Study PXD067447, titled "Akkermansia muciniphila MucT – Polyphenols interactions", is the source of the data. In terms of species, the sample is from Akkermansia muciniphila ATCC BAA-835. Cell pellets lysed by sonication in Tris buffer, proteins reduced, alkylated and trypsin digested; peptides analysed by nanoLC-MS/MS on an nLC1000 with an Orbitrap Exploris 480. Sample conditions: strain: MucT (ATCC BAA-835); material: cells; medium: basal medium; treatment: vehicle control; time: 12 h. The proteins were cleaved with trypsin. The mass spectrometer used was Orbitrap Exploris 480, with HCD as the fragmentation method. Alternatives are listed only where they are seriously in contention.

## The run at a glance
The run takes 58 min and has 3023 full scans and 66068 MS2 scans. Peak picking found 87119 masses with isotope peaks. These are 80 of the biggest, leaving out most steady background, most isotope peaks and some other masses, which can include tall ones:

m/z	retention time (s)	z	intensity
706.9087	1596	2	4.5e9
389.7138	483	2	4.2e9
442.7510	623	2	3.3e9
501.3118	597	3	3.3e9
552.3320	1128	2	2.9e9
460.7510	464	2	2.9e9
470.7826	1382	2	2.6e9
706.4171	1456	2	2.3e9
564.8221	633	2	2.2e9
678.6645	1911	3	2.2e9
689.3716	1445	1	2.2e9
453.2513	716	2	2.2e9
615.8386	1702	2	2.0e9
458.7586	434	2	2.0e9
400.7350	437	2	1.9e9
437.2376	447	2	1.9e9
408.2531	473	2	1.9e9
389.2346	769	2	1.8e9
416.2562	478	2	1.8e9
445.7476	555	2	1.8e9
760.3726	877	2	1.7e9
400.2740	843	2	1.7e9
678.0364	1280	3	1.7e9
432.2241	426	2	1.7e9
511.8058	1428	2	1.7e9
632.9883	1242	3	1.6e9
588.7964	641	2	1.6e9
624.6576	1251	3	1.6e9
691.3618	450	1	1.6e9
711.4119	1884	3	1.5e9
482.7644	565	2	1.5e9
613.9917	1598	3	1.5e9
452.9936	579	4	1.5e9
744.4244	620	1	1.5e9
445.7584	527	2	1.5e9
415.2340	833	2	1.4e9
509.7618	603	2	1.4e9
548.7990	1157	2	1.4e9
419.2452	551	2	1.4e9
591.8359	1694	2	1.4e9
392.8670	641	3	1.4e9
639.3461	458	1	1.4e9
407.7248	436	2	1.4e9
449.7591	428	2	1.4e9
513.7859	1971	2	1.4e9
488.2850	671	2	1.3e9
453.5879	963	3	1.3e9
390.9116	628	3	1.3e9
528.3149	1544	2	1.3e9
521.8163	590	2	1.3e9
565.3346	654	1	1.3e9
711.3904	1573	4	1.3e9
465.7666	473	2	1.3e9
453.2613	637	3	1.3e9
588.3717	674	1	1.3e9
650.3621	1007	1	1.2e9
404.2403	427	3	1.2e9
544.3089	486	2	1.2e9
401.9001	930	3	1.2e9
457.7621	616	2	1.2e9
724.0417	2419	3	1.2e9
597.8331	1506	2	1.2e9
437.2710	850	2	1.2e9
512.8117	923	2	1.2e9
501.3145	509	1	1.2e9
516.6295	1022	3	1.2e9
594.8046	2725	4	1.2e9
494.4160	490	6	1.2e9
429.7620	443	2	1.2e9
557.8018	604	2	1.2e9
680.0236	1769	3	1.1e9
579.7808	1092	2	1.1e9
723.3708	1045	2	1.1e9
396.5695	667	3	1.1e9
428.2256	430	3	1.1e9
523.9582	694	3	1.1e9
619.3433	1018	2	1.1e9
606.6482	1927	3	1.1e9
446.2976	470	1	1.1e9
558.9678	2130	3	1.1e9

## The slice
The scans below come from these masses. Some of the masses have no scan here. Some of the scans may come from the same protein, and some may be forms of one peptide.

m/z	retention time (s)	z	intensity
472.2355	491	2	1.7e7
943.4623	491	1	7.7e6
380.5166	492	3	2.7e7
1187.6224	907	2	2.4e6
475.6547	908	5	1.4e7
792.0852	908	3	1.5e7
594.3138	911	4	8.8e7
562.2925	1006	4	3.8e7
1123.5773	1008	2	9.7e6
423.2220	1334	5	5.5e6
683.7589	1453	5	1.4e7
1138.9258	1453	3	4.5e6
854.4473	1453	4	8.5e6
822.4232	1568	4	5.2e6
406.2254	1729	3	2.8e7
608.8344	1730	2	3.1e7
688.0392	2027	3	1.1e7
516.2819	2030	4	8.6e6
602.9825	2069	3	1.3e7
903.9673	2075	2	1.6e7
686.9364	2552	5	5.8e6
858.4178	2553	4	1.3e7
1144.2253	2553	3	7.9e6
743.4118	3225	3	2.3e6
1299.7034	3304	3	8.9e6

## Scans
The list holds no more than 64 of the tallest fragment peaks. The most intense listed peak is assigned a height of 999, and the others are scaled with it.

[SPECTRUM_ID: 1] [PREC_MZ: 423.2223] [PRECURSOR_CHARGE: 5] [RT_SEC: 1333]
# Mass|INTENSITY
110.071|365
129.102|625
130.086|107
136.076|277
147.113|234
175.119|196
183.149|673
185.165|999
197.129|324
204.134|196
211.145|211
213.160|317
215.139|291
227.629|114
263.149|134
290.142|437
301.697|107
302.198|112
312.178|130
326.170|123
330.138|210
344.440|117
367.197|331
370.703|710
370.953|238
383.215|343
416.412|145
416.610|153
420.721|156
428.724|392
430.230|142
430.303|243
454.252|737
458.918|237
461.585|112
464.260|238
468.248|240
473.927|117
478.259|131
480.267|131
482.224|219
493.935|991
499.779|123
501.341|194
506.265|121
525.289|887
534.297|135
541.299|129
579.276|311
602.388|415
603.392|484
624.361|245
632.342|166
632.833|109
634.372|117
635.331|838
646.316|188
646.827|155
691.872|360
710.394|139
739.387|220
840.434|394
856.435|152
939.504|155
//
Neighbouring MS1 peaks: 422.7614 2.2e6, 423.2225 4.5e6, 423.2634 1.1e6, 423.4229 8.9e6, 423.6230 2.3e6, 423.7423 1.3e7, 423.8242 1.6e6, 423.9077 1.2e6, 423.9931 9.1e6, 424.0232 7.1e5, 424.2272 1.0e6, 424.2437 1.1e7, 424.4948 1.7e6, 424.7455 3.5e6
Rank 1: KIGYHDWIRLHNPDYGK (prob. 90%)
Source protein: DNA-directed RNA polymerase subunit beta' (rpoC, B2UQY1)
Interpreted peaks:
imm(H): 110.07
y1-18: 129.10
y1-17: 130.09
imm(Y): 136.08
y1: 147.11
y2: 204.13
y5(2+): 290.14
y3: 367.20
b11(3+): 473.93
y4: 482.22
y5: 579.28
Probable second peptide in the scan: VLPISDKVTDVAAAHR (4+, m/z 423.74): y1 175.12, b2 213.16, y2 312.18, y3 383.22, y4 454.25, y5 525.29, y6 624.36, y7 739.39, y8 840.43, y9 939.50

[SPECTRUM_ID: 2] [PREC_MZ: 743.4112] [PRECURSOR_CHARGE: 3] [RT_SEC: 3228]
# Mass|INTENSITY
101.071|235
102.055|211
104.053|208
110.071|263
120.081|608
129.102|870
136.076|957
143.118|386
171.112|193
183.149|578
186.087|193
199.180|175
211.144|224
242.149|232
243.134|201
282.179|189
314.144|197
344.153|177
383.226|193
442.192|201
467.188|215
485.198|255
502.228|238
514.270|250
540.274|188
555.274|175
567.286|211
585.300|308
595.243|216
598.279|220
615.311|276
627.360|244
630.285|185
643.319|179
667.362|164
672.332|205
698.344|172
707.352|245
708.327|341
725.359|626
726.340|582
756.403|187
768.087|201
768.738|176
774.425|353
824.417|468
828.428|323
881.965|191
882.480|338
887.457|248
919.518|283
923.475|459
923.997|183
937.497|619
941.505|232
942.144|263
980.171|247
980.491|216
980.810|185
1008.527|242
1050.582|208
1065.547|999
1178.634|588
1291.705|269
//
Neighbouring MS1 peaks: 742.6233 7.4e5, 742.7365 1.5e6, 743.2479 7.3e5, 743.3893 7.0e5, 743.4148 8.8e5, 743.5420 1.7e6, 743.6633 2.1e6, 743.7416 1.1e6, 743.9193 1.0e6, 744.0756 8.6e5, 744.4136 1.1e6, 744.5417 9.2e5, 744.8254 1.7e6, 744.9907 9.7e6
Rank 1: PIATPTQDIILGAYFLTHTR (prob. 99%)
Source protein: DNA-directed RNA polymerase subunit beta' (rpoC, B2UQY1)
Interpreted peaks:
imm(Q): 101.07
imm(H): 110.07
imm(F): 120.08
imm(Y): 136.08
a2: 183.15
b2: 211.14
int. LGA: 242.15
b3: 282.18
b4: 383.23
int. PTQD: 442.19
y4: 514.27
int. PTQDI: 555.27
y5: 627.36
y6-18: 756.40
y6: 774.43
b8: 824.42
b9: 937.50
y8: 1008.53
b10: 1050.58
y9: 1065.55
y10: 1178.63
b13: 1291.71

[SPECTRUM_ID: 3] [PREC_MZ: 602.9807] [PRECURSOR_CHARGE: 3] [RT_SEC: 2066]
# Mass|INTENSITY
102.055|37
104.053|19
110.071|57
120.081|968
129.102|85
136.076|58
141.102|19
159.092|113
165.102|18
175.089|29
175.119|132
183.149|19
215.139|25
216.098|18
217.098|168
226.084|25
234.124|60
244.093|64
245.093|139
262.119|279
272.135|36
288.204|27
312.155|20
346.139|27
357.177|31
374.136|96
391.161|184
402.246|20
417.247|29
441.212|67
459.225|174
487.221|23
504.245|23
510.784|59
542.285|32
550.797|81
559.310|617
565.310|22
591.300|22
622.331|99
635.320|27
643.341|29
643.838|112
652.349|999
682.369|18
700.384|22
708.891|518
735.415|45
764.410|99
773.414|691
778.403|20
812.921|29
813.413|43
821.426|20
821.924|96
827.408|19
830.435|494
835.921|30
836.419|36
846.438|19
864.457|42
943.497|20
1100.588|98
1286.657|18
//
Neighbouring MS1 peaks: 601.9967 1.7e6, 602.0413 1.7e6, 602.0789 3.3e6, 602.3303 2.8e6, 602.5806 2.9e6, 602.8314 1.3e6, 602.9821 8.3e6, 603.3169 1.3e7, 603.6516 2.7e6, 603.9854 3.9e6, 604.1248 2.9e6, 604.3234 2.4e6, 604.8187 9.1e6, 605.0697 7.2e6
Rank 1: FNEIWPRELGYINR (prob. 99%)
Source protein: DNA-directed RNA polymerase subunit beta' (rpoC, B2UQY1)
Interpreted peaks:
imm(E): 102.06
imm(F): 120.08
imm(Y): 136.08
imm(W): 159.09
y1: 175.12
int. NE-28: 216.10
int. NE-18: 226.08
a2: 234.12
int. NE: 244.09
b2-17: 245.09
b2: 262.12
y2-17: 272.14
int. NEI: 357.18
b3-17: 374.14
b3: 391.16
y3: 402.25
b4-17: 487.22
b4: 504.25
y8(2+): 510.78
y9-17(2+): 550.80
y9(2+): 559.31
y4: 565.31
y5: 622.33
y10-18(2+): 643.34
y10-17(2+): 643.84
y10(2+): 652.35
y11-17(2+): 700.38
y11(2+): 708.89
y6: 735.42
y12-18(2+): 764.41
y12(2+): 773.41
y13-18(2+): 821.43
y13-17(2+): 821.92
y13(2+): 830.44
y7: 864.46
y9-17: 1100.59
y10-17: 1286.66

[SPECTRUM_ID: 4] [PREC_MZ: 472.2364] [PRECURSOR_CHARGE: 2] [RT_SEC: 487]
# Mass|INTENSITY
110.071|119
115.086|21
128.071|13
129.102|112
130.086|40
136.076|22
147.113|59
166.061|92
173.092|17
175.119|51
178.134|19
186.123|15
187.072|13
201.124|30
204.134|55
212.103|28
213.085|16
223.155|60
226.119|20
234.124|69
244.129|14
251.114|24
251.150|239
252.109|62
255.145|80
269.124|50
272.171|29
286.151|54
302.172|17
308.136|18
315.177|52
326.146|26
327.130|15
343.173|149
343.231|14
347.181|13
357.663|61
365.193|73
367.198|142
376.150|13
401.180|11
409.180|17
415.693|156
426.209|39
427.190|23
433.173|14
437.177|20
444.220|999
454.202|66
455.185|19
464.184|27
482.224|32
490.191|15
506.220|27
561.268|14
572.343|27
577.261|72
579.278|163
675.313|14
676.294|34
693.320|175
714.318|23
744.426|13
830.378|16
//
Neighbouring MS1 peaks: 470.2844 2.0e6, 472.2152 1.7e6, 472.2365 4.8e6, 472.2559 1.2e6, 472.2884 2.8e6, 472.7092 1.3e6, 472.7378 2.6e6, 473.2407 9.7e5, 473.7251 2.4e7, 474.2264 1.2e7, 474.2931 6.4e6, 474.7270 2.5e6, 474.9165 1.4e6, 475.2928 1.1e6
Against scan 1, the neutral mass is about 1168.62 Da lighter. The peaks in common include that scan's y1, y2, y3, y4 and y5.
Rank 1: LHNPDYGK (prob. 99%)
Source protein: DNA-directed RNA polymerase subunit beta' (rpoC, B2UQY1)
Interpreted peaks:
imm(H): 110.07
y1-18: 129.10
y1-17: 130.09
imm(Y): 136.08
y1: 147.11
y2-18: 186.12
y2: 204.13
a2: 223.16
b2: 251.15
int. NPD: 327.13
b3-18: 347.18
b3: 365.19
y3: 367.20
int. PDY: 376.15
y7(2+): 415.69
int. PDYG: 433.17
y4: 482.22
int. NPDY: 490.19
y5-18: 561.27
y5: 579.28
y6-18: 675.31
y6-17: 676.29
y6: 693.32
y7: 830.38

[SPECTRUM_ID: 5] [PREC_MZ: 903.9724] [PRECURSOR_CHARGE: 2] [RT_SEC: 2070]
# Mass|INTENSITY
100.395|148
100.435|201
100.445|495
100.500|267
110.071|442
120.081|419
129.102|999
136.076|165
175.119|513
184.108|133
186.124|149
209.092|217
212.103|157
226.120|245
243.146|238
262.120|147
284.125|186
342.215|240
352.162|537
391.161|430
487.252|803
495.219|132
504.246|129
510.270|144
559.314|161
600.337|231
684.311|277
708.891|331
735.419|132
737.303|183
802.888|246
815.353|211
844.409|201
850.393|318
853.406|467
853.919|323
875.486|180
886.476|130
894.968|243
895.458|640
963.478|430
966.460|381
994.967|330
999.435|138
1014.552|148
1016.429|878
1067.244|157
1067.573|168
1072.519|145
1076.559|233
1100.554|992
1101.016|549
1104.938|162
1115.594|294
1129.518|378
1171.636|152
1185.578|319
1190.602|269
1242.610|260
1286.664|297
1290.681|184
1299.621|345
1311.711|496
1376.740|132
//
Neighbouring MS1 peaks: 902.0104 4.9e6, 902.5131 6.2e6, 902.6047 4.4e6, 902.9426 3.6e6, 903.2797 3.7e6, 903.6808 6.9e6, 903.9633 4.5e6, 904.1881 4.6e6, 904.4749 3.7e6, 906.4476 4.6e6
The same neutral mass as scan 3, at another charge and at about the same time. Shared peaks include that scan's b2, b3, b4, y1, y6, y9(2+) and y11(2+).
Rank 1: FNEIWPRELGYINR (prob. 99%)
Source protein: DNA-directed RNA polymerase subunit beta' (rpoC, B2UQY1)
Interpreted peaks:
imm(F): 120.08
imm(Y): 136.08
y1: 175.12
b2: 262.12
b3: 391.16
b4: 504.25
y9(2+): 559.31
y11(2+): 708.89
y6: 735.42
parent-18(2+): 894.97
parent-17(2+): 895.46
b8: 1072.52
b10: 1242.61
y10-17: 1286.66

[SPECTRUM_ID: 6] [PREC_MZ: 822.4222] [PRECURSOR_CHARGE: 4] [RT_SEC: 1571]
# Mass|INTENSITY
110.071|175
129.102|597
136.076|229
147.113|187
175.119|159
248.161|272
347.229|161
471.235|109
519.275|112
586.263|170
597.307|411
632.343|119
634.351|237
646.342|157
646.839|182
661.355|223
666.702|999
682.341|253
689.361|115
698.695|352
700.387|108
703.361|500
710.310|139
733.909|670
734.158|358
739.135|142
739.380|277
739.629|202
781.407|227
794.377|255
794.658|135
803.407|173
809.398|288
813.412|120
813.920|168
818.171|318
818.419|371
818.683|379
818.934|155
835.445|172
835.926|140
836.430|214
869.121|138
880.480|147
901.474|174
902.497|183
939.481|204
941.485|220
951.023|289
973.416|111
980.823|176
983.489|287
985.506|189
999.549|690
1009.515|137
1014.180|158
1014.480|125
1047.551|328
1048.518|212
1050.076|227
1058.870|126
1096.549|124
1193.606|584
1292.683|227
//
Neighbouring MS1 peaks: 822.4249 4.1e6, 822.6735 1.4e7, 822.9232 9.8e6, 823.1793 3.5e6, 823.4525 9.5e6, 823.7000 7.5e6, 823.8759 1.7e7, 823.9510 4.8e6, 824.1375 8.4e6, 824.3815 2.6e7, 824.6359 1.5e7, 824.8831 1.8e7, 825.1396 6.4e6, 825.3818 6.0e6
Rank 1: IGYHDWIRLHNPDYGKKPSEVVYGDVTK (prob. 99%)
Source protein: DNA-directed RNA polymerase subunit beta' (rpoC, B2UQY1)
Interpreted peaks:
imm(H): 110.07
y1-18: 129.10
imm(Y): 136.08
y1: 147.11
y2: 248.16
y3: 347.23
b4: 471.24
y5: 519.28
b5: 586.26
y11(2+): 597.31
b10(2+): 646.34
b10(2+) 13C: 646.84
y12(2+): 661.36
y6: 682.34
int. PDYGKK: 689.36
b17(3+): 698.70
b11(2+): 703.36
y25(4+): 739.14
y25(4+) 13C: 739.38
y25(4+) 13C2: 739.63
y7: 781.41
b13(2+): 809.40
parent-17(4+): 818.17
parent-17(4+) 13C: 818.42
y15(2+): 835.45
b22(3+): 869.12
y8: 880.48
y24(3+): 939.48
y17(2+): 941.49
b25(3+): 980.82
b16(2+): 983.49
y9: 1009.52
y10: 1096.55
y11: 1193.61

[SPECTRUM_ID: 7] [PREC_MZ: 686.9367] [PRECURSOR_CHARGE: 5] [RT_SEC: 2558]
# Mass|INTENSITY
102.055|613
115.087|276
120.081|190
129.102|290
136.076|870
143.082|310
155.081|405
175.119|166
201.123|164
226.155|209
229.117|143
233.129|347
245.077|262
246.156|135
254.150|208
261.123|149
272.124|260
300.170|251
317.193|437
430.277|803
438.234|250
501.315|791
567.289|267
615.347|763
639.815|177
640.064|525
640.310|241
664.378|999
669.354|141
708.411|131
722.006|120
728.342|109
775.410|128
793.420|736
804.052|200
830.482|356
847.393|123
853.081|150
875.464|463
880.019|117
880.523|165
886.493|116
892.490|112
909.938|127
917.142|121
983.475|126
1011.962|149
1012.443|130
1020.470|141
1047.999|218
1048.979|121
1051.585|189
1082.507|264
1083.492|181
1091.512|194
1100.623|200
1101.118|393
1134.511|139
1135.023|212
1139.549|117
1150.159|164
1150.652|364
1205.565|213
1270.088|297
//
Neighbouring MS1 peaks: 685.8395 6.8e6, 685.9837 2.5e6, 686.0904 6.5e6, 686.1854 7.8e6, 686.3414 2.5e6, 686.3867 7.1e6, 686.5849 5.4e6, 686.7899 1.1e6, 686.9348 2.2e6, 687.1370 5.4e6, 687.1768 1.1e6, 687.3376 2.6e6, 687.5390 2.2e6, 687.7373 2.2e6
Rank 1: AAEVQNNQDNHHHLPLFESIDEVEYAIAAR (prob. 99%)
Source protein: DNA-directed RNA polymerase subunit beta' (rpoC, B2UQY1)
Interpreted peaks:
imm(E): 102.06
a2: 115.09
imm(F): 120.08
imm(Y): 136.08
b2: 143.08
y1: 175.12
int. SI: 201.12
int. EV: 229.12
int. DE: 245.08
y2: 246.16
b3: 272.12
y3-17: 300.17
y3: 317.19
y4: 430.28
y8-17(2+): 438.23
y5: 501.32
y6: 664.38
y7-18: 775.41
y7: 793.42
b21(3+): 804.05
y8-17: 875.46
y8: 892.49
b16(2+): 909.94
b17(2+): 983.48
b18(2+): 1048.00
b19-18(2+): 1082.51
b19(2+): 1091.51
b20-17(2+): 1139.55
b21(2+): 1205.57
b22(2+): 1270.09

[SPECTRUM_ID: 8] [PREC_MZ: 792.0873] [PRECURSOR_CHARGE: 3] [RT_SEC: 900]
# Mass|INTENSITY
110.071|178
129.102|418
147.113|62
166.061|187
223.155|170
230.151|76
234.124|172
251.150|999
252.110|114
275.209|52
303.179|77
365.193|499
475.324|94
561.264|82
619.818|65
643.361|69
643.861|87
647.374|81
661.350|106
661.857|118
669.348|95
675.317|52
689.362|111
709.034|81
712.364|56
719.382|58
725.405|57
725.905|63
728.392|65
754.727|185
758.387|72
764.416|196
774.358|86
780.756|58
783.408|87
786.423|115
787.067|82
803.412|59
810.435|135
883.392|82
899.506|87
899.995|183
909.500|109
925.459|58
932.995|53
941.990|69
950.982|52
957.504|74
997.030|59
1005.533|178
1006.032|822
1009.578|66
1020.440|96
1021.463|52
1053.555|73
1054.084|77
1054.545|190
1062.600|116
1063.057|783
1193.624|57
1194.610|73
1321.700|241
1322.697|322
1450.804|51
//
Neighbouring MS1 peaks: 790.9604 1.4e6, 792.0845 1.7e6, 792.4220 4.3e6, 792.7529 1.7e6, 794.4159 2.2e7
Compared with scan 4, the neutral mass is about 1430.78 Da heavier. Shared peaks include that scan's b2, b3 and y1.
Rank 1: LHNPDYGKKPSEVVYGDVTKK (prob. 99%)
Source protein: DNA-directed RNA polymerase subunit beta' (rpoC, B2UQY1)
Interpreted peaks:
imm(H): 110.07
y1-18: 129.10
y1: 147.11
a2: 223.16
b2: 251.15
y2: 275.21
b3: 365.19
y4: 475.32
int. PDYGK: 561.26
y6: 647.37
y12(2+): 661.35
y12(2+) 13C: 661.86
int. PDYGKK: 689.36
y13(2+): 725.41
y13(2+) 13C: 725.91
y7: 810.44
y8: 909.50
b8: 925.46
y18-17(2+): 997.03
y18(2+): 1005.53
b9: 1053.56
y12: 1321.70
y12 13C: 1322.70

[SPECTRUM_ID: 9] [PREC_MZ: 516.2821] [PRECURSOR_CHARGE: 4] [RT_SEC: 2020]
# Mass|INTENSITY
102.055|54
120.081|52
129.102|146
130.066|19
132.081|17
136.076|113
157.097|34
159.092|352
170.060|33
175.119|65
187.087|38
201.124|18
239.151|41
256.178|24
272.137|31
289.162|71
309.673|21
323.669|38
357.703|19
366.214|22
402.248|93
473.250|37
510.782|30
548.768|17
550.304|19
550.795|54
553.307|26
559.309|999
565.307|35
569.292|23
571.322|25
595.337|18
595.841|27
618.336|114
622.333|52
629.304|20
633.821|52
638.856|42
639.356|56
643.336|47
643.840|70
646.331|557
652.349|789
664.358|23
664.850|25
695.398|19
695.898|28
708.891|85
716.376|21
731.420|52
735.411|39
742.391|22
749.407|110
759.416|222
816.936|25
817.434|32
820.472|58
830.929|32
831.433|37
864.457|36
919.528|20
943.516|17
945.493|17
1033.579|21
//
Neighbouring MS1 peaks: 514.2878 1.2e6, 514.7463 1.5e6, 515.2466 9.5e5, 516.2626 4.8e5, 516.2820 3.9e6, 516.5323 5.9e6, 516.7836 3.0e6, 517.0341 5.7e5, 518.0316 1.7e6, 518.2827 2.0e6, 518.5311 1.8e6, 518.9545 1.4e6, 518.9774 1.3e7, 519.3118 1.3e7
Against scan 5, the neutral mass is about 255.17 Da heavier. Shared peaks include that scan's y1, y6, y9(2+) and y11(2+). Shifted by that mass: that scan's b3 to 646.33 (b5 here), b4 to 759.42 (b6 here).
Rank 1: VRFNEIWPRELGYINR (prob. 99%)
Source protein: DNA-directed RNA polymerase subunit beta' (rpoC, B2UQY1)
Interpreted peaks:
imm(E): 102.06
b2-17(2+): 120.08
imm(Y): 136.08
imm(W): 159.09
y1: 175.12
b2-17: 239.15
b2: 256.18
y2-17: 272.14
y2: 289.16
b5(2+): 323.67
y3: 402.25
b7(2+): 473.25
y8(2+): 510.78
y9-18(2+): 550.30
y9-17(2+): 550.80
int. PRELG: 553.31
y9(2+): 559.31
y4: 565.31
a5: 618.34
y5: 622.33
b5-17: 629.30
y10-17(2+): 643.84
b5: 646.33
y10(2+): 652.35
y11(2+): 708.89
int. PRELGY: 716.38
a6: 731.42
y6: 735.41
b6-17: 742.39
b12(2+): 749.41
b6: 759.42
b13(2+): 830.93
b13(2+) 13C: 831.43
y7: 864.46
b7: 945.49

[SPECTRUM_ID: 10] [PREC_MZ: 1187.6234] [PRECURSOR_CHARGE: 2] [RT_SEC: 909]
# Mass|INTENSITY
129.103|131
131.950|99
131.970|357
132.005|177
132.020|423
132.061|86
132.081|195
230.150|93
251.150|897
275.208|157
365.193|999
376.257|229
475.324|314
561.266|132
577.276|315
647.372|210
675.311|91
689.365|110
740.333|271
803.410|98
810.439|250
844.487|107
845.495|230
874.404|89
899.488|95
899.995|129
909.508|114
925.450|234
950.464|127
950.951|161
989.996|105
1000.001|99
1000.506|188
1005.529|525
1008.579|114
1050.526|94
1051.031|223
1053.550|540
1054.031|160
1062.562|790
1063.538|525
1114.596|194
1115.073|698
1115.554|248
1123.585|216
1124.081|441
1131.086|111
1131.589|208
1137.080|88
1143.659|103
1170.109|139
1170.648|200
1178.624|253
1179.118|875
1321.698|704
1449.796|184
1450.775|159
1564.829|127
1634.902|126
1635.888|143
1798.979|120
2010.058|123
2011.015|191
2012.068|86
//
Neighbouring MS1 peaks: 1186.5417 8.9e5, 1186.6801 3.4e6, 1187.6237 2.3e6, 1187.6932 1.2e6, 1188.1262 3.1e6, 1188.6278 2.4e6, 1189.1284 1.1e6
The same neutral mass as scan 8, at another charge and at about the same time. Recurring here: scan 8's b9, y2, y4, y6, y7, y8, y12 and y18(2+).
Rank 1: LHNPDYGKKPSEVVYGDVTKK (prob. 99%)
Source protein: DNA-directed RNA polymerase subunit beta' (rpoC, B2UQY1)
Interpreted peaks:
y1-18: 129.10
int. TK: 230.15
b2: 251.15
y2: 275.21
b3: 365.19
y3: 376.26
y4: 475.32
int. PDYGK: 561.27
b5: 577.28
y6: 647.37
int. PDYGKK: 689.37
b6: 740.33
y7: 810.44
y16(2+): 899.49
y16(2+) 13C: 900.00
y8: 909.51
b8: 925.45
b17(2+): 950.46
b18(2+): 1000.00
b18(2+) 13C: 1000.51
y18(2+): 1005.53
y9: 1008.58
b19(2+): 1050.53
b19(2+) 13C: 1051.03
b9: 1053.55
y19-17(2+): 1054.03
y19(2+): 1062.56
y20(2+): 1131.09
y20(2+) 13C: 1131.59
parent-18(2+): 1178.62
parent-17(2+): 1179.12
y12: 1321.70
y13: 1449.80
b14: 1564.83
y15: 1634.90
y18: 2010.06

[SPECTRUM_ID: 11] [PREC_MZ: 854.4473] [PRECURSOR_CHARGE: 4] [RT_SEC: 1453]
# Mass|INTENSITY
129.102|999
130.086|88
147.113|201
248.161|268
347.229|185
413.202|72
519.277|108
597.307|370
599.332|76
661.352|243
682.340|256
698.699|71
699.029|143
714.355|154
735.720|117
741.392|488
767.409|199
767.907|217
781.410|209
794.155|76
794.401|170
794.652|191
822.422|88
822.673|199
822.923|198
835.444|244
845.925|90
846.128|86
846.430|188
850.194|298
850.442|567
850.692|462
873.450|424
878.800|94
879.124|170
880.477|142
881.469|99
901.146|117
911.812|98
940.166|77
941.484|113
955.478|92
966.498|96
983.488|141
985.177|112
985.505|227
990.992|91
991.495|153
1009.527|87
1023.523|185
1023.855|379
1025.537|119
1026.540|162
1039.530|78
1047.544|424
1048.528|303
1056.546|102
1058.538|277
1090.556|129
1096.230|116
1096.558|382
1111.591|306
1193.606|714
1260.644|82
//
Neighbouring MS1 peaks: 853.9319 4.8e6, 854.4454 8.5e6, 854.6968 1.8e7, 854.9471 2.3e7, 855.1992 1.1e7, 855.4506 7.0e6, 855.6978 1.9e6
Compared with scan 6, this peptide measures about 128.10 Da heavier. The peaks in common include that scan's y8, y9, y10, y11, y11(2+), y12(2+), y15(2+) and y17(2+). Shifted by that mass, divided by the ion's charge: scan 6's b4 to 599.33 (b5 here), b5 to 714.36 (b6 here), b11(2+) to 767.41 (b12(2+) here), b13(2+) to 873.45 (b14(2+) here), b16(2+) to 1047.54 (b17(2+) here).
Rank 1: KIGYHDWIRLHNPDYGKKPSEVVYGDVTK (prob. 99%)
Source protein: DNA-directed RNA polymerase subunit beta' (rpoC, B2UQY1)
Interpreted peaks:
y1-18: 129.10
y1-17: 130.09
y1: 147.11
y2: 248.16
y3: 347.23
int. PSEV: 413.20
y5: 519.28
y11(2+): 597.31
b5: 599.33
y12(2+): 661.35
y6: 682.34
b17(3+): 698.70
b17(3+) 13C: 699.03
b6: 714.36
b18(3+): 741.39
b12(2+): 767.41
b12(2+) 13C: 767.91
y7: 781.41
y27(4+): 794.16
y27(4+) 13C: 794.40
y27(4+) 13C2: 794.65
y28(4+): 822.42
y28(4+) 13C: 822.67
y28(4+) 13C2: 822.92
y15(2+): 835.44
parent-17(4+): 850.19
parent-17(4+) 13C: 850.44
parent-17(4+) 13C2: 850.69
b14(2+): 873.45
b22(3+): 878.80
y8: 880.48
y23(3+): 901.15
b23(3+): 911.81
y17(2+): 941.48
b16(2+): 983.49
b25(3+): 985.18
b25(3+) 13C: 985.51
y9-18: 991.50
y9: 1009.53
b26(3+): 1023.52
b26(3+) 13C: 1023.86
y26(3+): 1039.53
b17(2+): 1047.54
b27(3+): 1056.55
y27(3+): 1058.54
y28(3+): 1096.23
y10: 1096.56
b18(2+): 1111.59
y11: 1193.61

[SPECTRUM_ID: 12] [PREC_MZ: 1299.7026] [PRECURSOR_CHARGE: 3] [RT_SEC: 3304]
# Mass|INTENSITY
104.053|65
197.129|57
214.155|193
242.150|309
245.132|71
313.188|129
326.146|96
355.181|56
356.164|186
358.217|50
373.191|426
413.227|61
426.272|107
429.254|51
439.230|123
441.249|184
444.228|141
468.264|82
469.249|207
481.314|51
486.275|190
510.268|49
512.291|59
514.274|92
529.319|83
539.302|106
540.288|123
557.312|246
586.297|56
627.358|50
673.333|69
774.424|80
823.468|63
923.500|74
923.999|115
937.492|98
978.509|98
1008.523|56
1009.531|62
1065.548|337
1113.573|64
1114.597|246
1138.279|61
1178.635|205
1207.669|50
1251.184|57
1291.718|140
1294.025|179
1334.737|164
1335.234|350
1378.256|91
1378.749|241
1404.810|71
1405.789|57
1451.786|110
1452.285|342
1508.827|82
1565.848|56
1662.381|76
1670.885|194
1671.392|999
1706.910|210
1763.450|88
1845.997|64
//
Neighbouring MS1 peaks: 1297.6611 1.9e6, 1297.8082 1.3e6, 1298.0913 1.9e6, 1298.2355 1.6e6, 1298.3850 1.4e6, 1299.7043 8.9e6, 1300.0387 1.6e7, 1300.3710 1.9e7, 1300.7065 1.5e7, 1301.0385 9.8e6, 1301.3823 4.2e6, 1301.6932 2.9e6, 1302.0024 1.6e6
Relative to scan 2, the neutral mass is about 1668.87 Da heavier. The peaks in common include that scan's y4, y5, y6, y8, y9 and y10.
Rank 1: QLMLAPNNIFSPASGKPIATPTQDIILGAYFLTHTR (prob. 99%)
Source protein: DNA-directed RNA polymerase subunit beta' (rpoC, B2UQY1)
Interpreted peaks:
imm(M): 104.05
a2: 214.16
b2: 242.15
int. LM: 245.13
int. PNN: 326.15
b3-18: 355.18
b3-17: 356.16
int. LML: 358.22
b3: 373.19
y3: 413.23
int. LMLA: 429.25
int. PNNI: 439.23
int. PASGK: 441.25
b4-18: 468.26
y7(2+): 469.25
b4: 486.28
y4: 514.27
a5: 529.32
b5-18: 539.30
b5-17: 540.29
b5: 557.31
int. PNNIF: 586.30
y5: 627.36
int. PNNIFS: 673.33
y6: 774.42
y16(2+): 923.50
y16(2+) 13C: 924.00
y7: 937.49
b9-17: 978.51
y8: 1008.52
y18(2+): 1009.53
y9: 1065.55
y20(2+): 1114.60
y10: 1178.64
y11: 1291.72
parent-17(3+): 1294.03
y25(2+): 1334.74
y25(2+) 13C: 1335.23
y26(2+): 1378.26
y26(2+) 13C: 1378.75
y12: 1404.81
y27(2+): 1451.79
y27(2+) 13C: 1452.29
y31-17(2+): 1662.38
y31(2+): 1670.89
y16: 1846.00

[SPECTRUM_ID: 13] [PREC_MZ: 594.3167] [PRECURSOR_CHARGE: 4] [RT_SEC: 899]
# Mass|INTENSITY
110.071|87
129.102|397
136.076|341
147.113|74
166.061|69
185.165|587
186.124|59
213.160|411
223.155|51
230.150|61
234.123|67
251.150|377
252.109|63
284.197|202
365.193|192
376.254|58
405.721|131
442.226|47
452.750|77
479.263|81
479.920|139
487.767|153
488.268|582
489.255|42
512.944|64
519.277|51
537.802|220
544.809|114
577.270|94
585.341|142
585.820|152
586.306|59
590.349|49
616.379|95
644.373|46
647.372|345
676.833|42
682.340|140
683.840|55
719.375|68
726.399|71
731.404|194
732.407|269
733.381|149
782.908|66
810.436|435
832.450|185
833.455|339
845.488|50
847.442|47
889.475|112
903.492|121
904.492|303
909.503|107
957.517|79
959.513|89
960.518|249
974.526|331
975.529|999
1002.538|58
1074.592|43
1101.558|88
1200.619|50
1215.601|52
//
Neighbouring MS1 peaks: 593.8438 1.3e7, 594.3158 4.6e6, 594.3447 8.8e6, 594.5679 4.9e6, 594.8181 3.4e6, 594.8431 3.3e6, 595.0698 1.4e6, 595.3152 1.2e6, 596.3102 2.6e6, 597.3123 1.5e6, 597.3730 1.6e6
The same neutral mass as scan 8, in a different charge state and at about the same time. The peaks in common include scan 8's b2, b3, y1, y6, y7 and y8.
Rank 1: LHNPDYGKKPSEVVYGDVTKK (prob. 99%)
Source protein: DNA-directed RNA polymerase subunit beta' (rpoC, B2UQY1)
Interpreted peaks:
imm(H): 110.07
y1-18: 129.10
imm(Y): 136.08
y1: 147.11
a2: 223.16
b2: 251.15
b3: 365.19
y3: 376.25
y7(2+): 405.72
int. KPSE: 442.23
b13(3+): 489.26
b5: 577.27
y5: 590.35
y6: 647.37
b12(2+): 683.84
b13(2+): 733.38
b14(2+): 782.91
y7: 810.44
y8: 909.50
Probable second peptide in the scan: LVAATDAERLK (2+, m/z 593.84): b2 213.16, b3 284.20, y5 616.38, y6 731.40, y7 832.45, y8 903.49, y9 974.53

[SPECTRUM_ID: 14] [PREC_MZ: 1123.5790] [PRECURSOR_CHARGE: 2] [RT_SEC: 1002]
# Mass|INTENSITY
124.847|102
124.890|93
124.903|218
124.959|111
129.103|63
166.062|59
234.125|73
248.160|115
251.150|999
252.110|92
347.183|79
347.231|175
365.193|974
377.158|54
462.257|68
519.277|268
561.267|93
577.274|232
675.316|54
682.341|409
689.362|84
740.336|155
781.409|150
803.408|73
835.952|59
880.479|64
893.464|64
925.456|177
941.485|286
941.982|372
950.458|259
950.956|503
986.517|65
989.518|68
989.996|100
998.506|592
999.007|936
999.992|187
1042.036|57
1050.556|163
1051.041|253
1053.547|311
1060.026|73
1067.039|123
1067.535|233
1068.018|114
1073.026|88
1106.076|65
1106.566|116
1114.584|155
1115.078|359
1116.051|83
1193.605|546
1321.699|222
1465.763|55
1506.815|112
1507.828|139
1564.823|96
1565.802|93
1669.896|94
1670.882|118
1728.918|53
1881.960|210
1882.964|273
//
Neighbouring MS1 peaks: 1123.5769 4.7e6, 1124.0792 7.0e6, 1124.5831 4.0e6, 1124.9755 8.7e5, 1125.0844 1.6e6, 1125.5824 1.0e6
Against scan 10, this peptide measures about 128.09 Da lighter. The peaks in common include scan 10's b3, b5, b6, b8, b9, b14, b17(2+) and b18(2+). Moved by the same mass: scan 10's y3 to 248.16 (y2 here), y4 to 347.23 (y3 here), y6 to 519.28 (y5 here), y7 to 682.34 (y6 here), y8 to 781.41 (y7 here).
Rank 1: LHNPDYGKKPSEVVYGDVTK (prob. 99%)
Source protein: DNA-directed RNA polymerase subunit beta' (rpoC, B2UQY1)
Interpreted peaks:
y1-18: 129.10
y2: 248.16
b2: 251.15
int. HN: 252.11
b3-18: 347.18
y3: 347.23
b3: 365.19
y4: 462.26
y5: 519.28
int. PDYGK: 561.27
b5: 577.27
y6: 682.34
int. PDYGKK: 689.36
b6: 740.34
y7: 781.41
y8: 880.48
b8: 925.46
y17(2+): 941.49
y17(2+) 13C: 941.98
b17(2+): 950.46
b17(2+) 13C: 950.96
y18-17(2+): 990.00
y18(2+): 998.51
y18(2+) 13C: 999.01
b18(2+): 999.99
b9: 1053.55
y19(2+): 1067.04
y19(2+) 13C: 1067.54
y11: 1193.61
y12: 1321.70
y14: 1506.82
y14 13C: 1507.83
b14: 1564.82
y15: 1669.90
y17: 1881.96
y17 13C: 1882.96

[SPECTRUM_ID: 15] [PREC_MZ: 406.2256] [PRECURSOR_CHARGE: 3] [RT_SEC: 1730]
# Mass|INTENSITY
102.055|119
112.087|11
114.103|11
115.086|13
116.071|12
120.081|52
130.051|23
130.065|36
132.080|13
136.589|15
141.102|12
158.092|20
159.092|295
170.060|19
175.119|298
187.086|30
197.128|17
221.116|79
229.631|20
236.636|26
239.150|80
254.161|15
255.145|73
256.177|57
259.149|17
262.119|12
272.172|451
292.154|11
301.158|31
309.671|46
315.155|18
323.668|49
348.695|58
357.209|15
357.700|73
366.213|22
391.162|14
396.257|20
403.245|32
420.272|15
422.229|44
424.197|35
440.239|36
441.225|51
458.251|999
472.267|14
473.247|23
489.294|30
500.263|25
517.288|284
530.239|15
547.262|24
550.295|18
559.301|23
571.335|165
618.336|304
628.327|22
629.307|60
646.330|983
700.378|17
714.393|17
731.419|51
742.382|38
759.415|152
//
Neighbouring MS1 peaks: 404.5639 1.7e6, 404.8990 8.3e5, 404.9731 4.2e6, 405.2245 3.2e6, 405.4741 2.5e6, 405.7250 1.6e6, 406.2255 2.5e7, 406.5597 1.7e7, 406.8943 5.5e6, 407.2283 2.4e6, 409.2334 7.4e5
Compared with scan 9, the neutral mass is about 845.44 Da lighter. Recurring here: that scan's b2, b5, b5(2+), b6, b7(2+) and y1. Moved by the same mass, divided by the ion's charge: scan 9's y9(2+) to 136.59 (y2(2+) here), y10(2+) to 229.63 (y3(2+) here).
Rank 1: VRFNEIWPR (prob. 99%)
Source protein: DNA-directed RNA polymerase subunit beta' (rpoC, B2UQY1)
Interpreted peaks:
imm(E): 102.06
imm(R-17): 112.09
b2-17(2+): 120.08
y2(2+): 136.59
y1-17: 158.09
imm(W): 159.09
y1: 175.12
y3-17(2+): 221.12
y3(2+): 229.63
b2-17: 239.15
y2-18: 254.16
y2-17: 255.15
b2: 256.18
b4(2+): 259.15
int. FN: 262.12
y2: 272.17
b5-17(2+): 315.16
b5(2+): 323.67
int. FNE: 391.16
b3: 403.25
y3-18: 440.24
y3-17: 441.23
y3: 458.25
b7(2+): 473.25
a4: 489.29
b4-17: 500.26
b4: 517.29
int. RFNE: 547.26
y8-18(2+): 550.30
y8(2+): 559.30
y4: 571.34
a5: 618.34
b5-17: 629.31
b5: 646.33
y5: 700.38
a6: 731.42
b6-17: 742.38
b6: 759.42

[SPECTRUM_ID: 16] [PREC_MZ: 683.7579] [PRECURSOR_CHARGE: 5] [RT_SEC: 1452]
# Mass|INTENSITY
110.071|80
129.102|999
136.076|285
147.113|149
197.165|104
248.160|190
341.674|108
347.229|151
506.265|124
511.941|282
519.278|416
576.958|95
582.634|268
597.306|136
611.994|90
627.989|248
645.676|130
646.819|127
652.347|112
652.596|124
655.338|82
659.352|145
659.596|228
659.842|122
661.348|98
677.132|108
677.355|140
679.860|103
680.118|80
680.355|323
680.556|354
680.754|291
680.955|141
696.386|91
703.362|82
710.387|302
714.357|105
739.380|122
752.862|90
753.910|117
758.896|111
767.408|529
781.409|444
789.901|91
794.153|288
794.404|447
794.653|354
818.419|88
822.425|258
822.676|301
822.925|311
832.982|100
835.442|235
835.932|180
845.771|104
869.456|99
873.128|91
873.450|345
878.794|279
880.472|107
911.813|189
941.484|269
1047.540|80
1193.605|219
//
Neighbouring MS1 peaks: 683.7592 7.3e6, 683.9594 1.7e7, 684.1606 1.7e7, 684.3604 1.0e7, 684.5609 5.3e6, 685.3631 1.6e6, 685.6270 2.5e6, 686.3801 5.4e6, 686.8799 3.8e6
The same neutral mass as scan 11, in a different charge state and at about the same time. Recurring here: scan 11's y5, y7, y8, y11, y11(2+), y12(2+), y15(2+) and y17(2+).
Rank 1: KIGYHDWIRLHNPDYGKKPSEVVYGDVTK (prob. 99%)
Source protein: DNA-directed RNA polymerase subunit beta' (rpoC, B2UQY1)
Interpreted peaks:
imm(H): 110.07
y1-18: 129.10
imm(Y): 136.08
y1: 147.11
y2: 248.16
y6(2+): 341.67
y3: 347.23
b12(3+): 511.94
y5: 519.28
b14(3+): 582.63
y11(2+): 597.31
y17(3+): 627.99
y12-18(2+): 652.35
y12(2+): 661.35
parent-17(5+): 680.36
parent-17(5+) 13C: 680.56
parent-17(5+) 13C2: 680.75
parent-17(5+) 13C3: 680.96
b11(2+): 710.39
b6: 714.36
y14(2+): 753.91
b12-17(2+): 758.90
b12(2+): 767.41
y7: 781.41
y15(2+): 835.44
b21(3+): 845.77
b14(2+): 873.45
b22(3+): 878.79
y8: 880.47
b23(3+): 911.81
y17(2+): 941.48
b17(2+): 1047.54
y11: 1193.61

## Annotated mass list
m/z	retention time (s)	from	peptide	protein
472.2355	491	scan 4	LHNPDYGK	rpoC
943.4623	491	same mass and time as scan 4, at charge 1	LHNPDYGK	rpoC
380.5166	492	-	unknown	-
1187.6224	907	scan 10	LHNPDYGKKPSEVVYGDVTKK	rpoC
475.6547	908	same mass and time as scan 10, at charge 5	LHNPDYGKKPSEVVYGDVTKK	rpoC
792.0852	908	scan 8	LHNPDYGKKPSEVVYGDVTKK	rpoC
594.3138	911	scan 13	LHNPDYGKKPSEVVYGDVTKK	rpoC
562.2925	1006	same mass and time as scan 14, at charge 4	LHNPDYGKKPSEVVYGDVTK	rpoC
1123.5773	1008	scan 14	LHNPDYGKKPSEVVYGDVTK	rpoC
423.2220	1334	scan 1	KIGYHDWIRLHNPDYGK	rpoC
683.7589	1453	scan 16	KIGYHDWIRLHNPDYGKKPSEVVYGDVTK	rpoC
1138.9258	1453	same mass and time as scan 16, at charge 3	KIGYHDWIRLHNPDYGKKPSEVVYGDVTK	rpoC
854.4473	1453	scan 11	KIGYHDWIRLHNPDYGKKPSEVVYGDVTK	rpoC
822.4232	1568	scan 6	IGYHDWIRLHNPDYGKKPSEVVYGDVTK	rpoC
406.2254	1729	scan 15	VRFNEIWPR	rpoC
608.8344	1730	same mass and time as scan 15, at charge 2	VRFNEIWPR	rpoC
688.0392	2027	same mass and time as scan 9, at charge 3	VRFNEIWPRELGYINR	rpoC
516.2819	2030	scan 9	VRFNEIWPRELGYINR	rpoC
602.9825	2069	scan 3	FNEIWPRELGYINR	rpoC
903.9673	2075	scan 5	FNEIWPRELGYINR	rpoC
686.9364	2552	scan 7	AAEVQNNQDNHHHLPLFESIDEVEYAIAAR	rpoC
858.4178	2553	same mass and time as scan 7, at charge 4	AAEVQNNQDNHHHLPLFESIDEVEYAIAAR	rpoC
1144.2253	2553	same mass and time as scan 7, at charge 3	AAEVQNNQDNHHHLPLFESIDEVEYAIAAR	rpoC
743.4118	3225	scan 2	PIATPTQDIILGAYFLTHTR	rpoC
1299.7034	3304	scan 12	QLMLAPNNIFSPASGKPIATPTQDIILGAYFLTHTR	rpoC

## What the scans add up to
- Scans 1, 2, 3, 4, 5, 6, 7, 8, 9, 10, 11, 12, 13, 14, 15 and 16: 12 peptides of DNA-directed RNA polymerase subunit beta' (rpoC, B2UQY1). These scans cover residues 486-581 and 590-605 of its 1398 residues.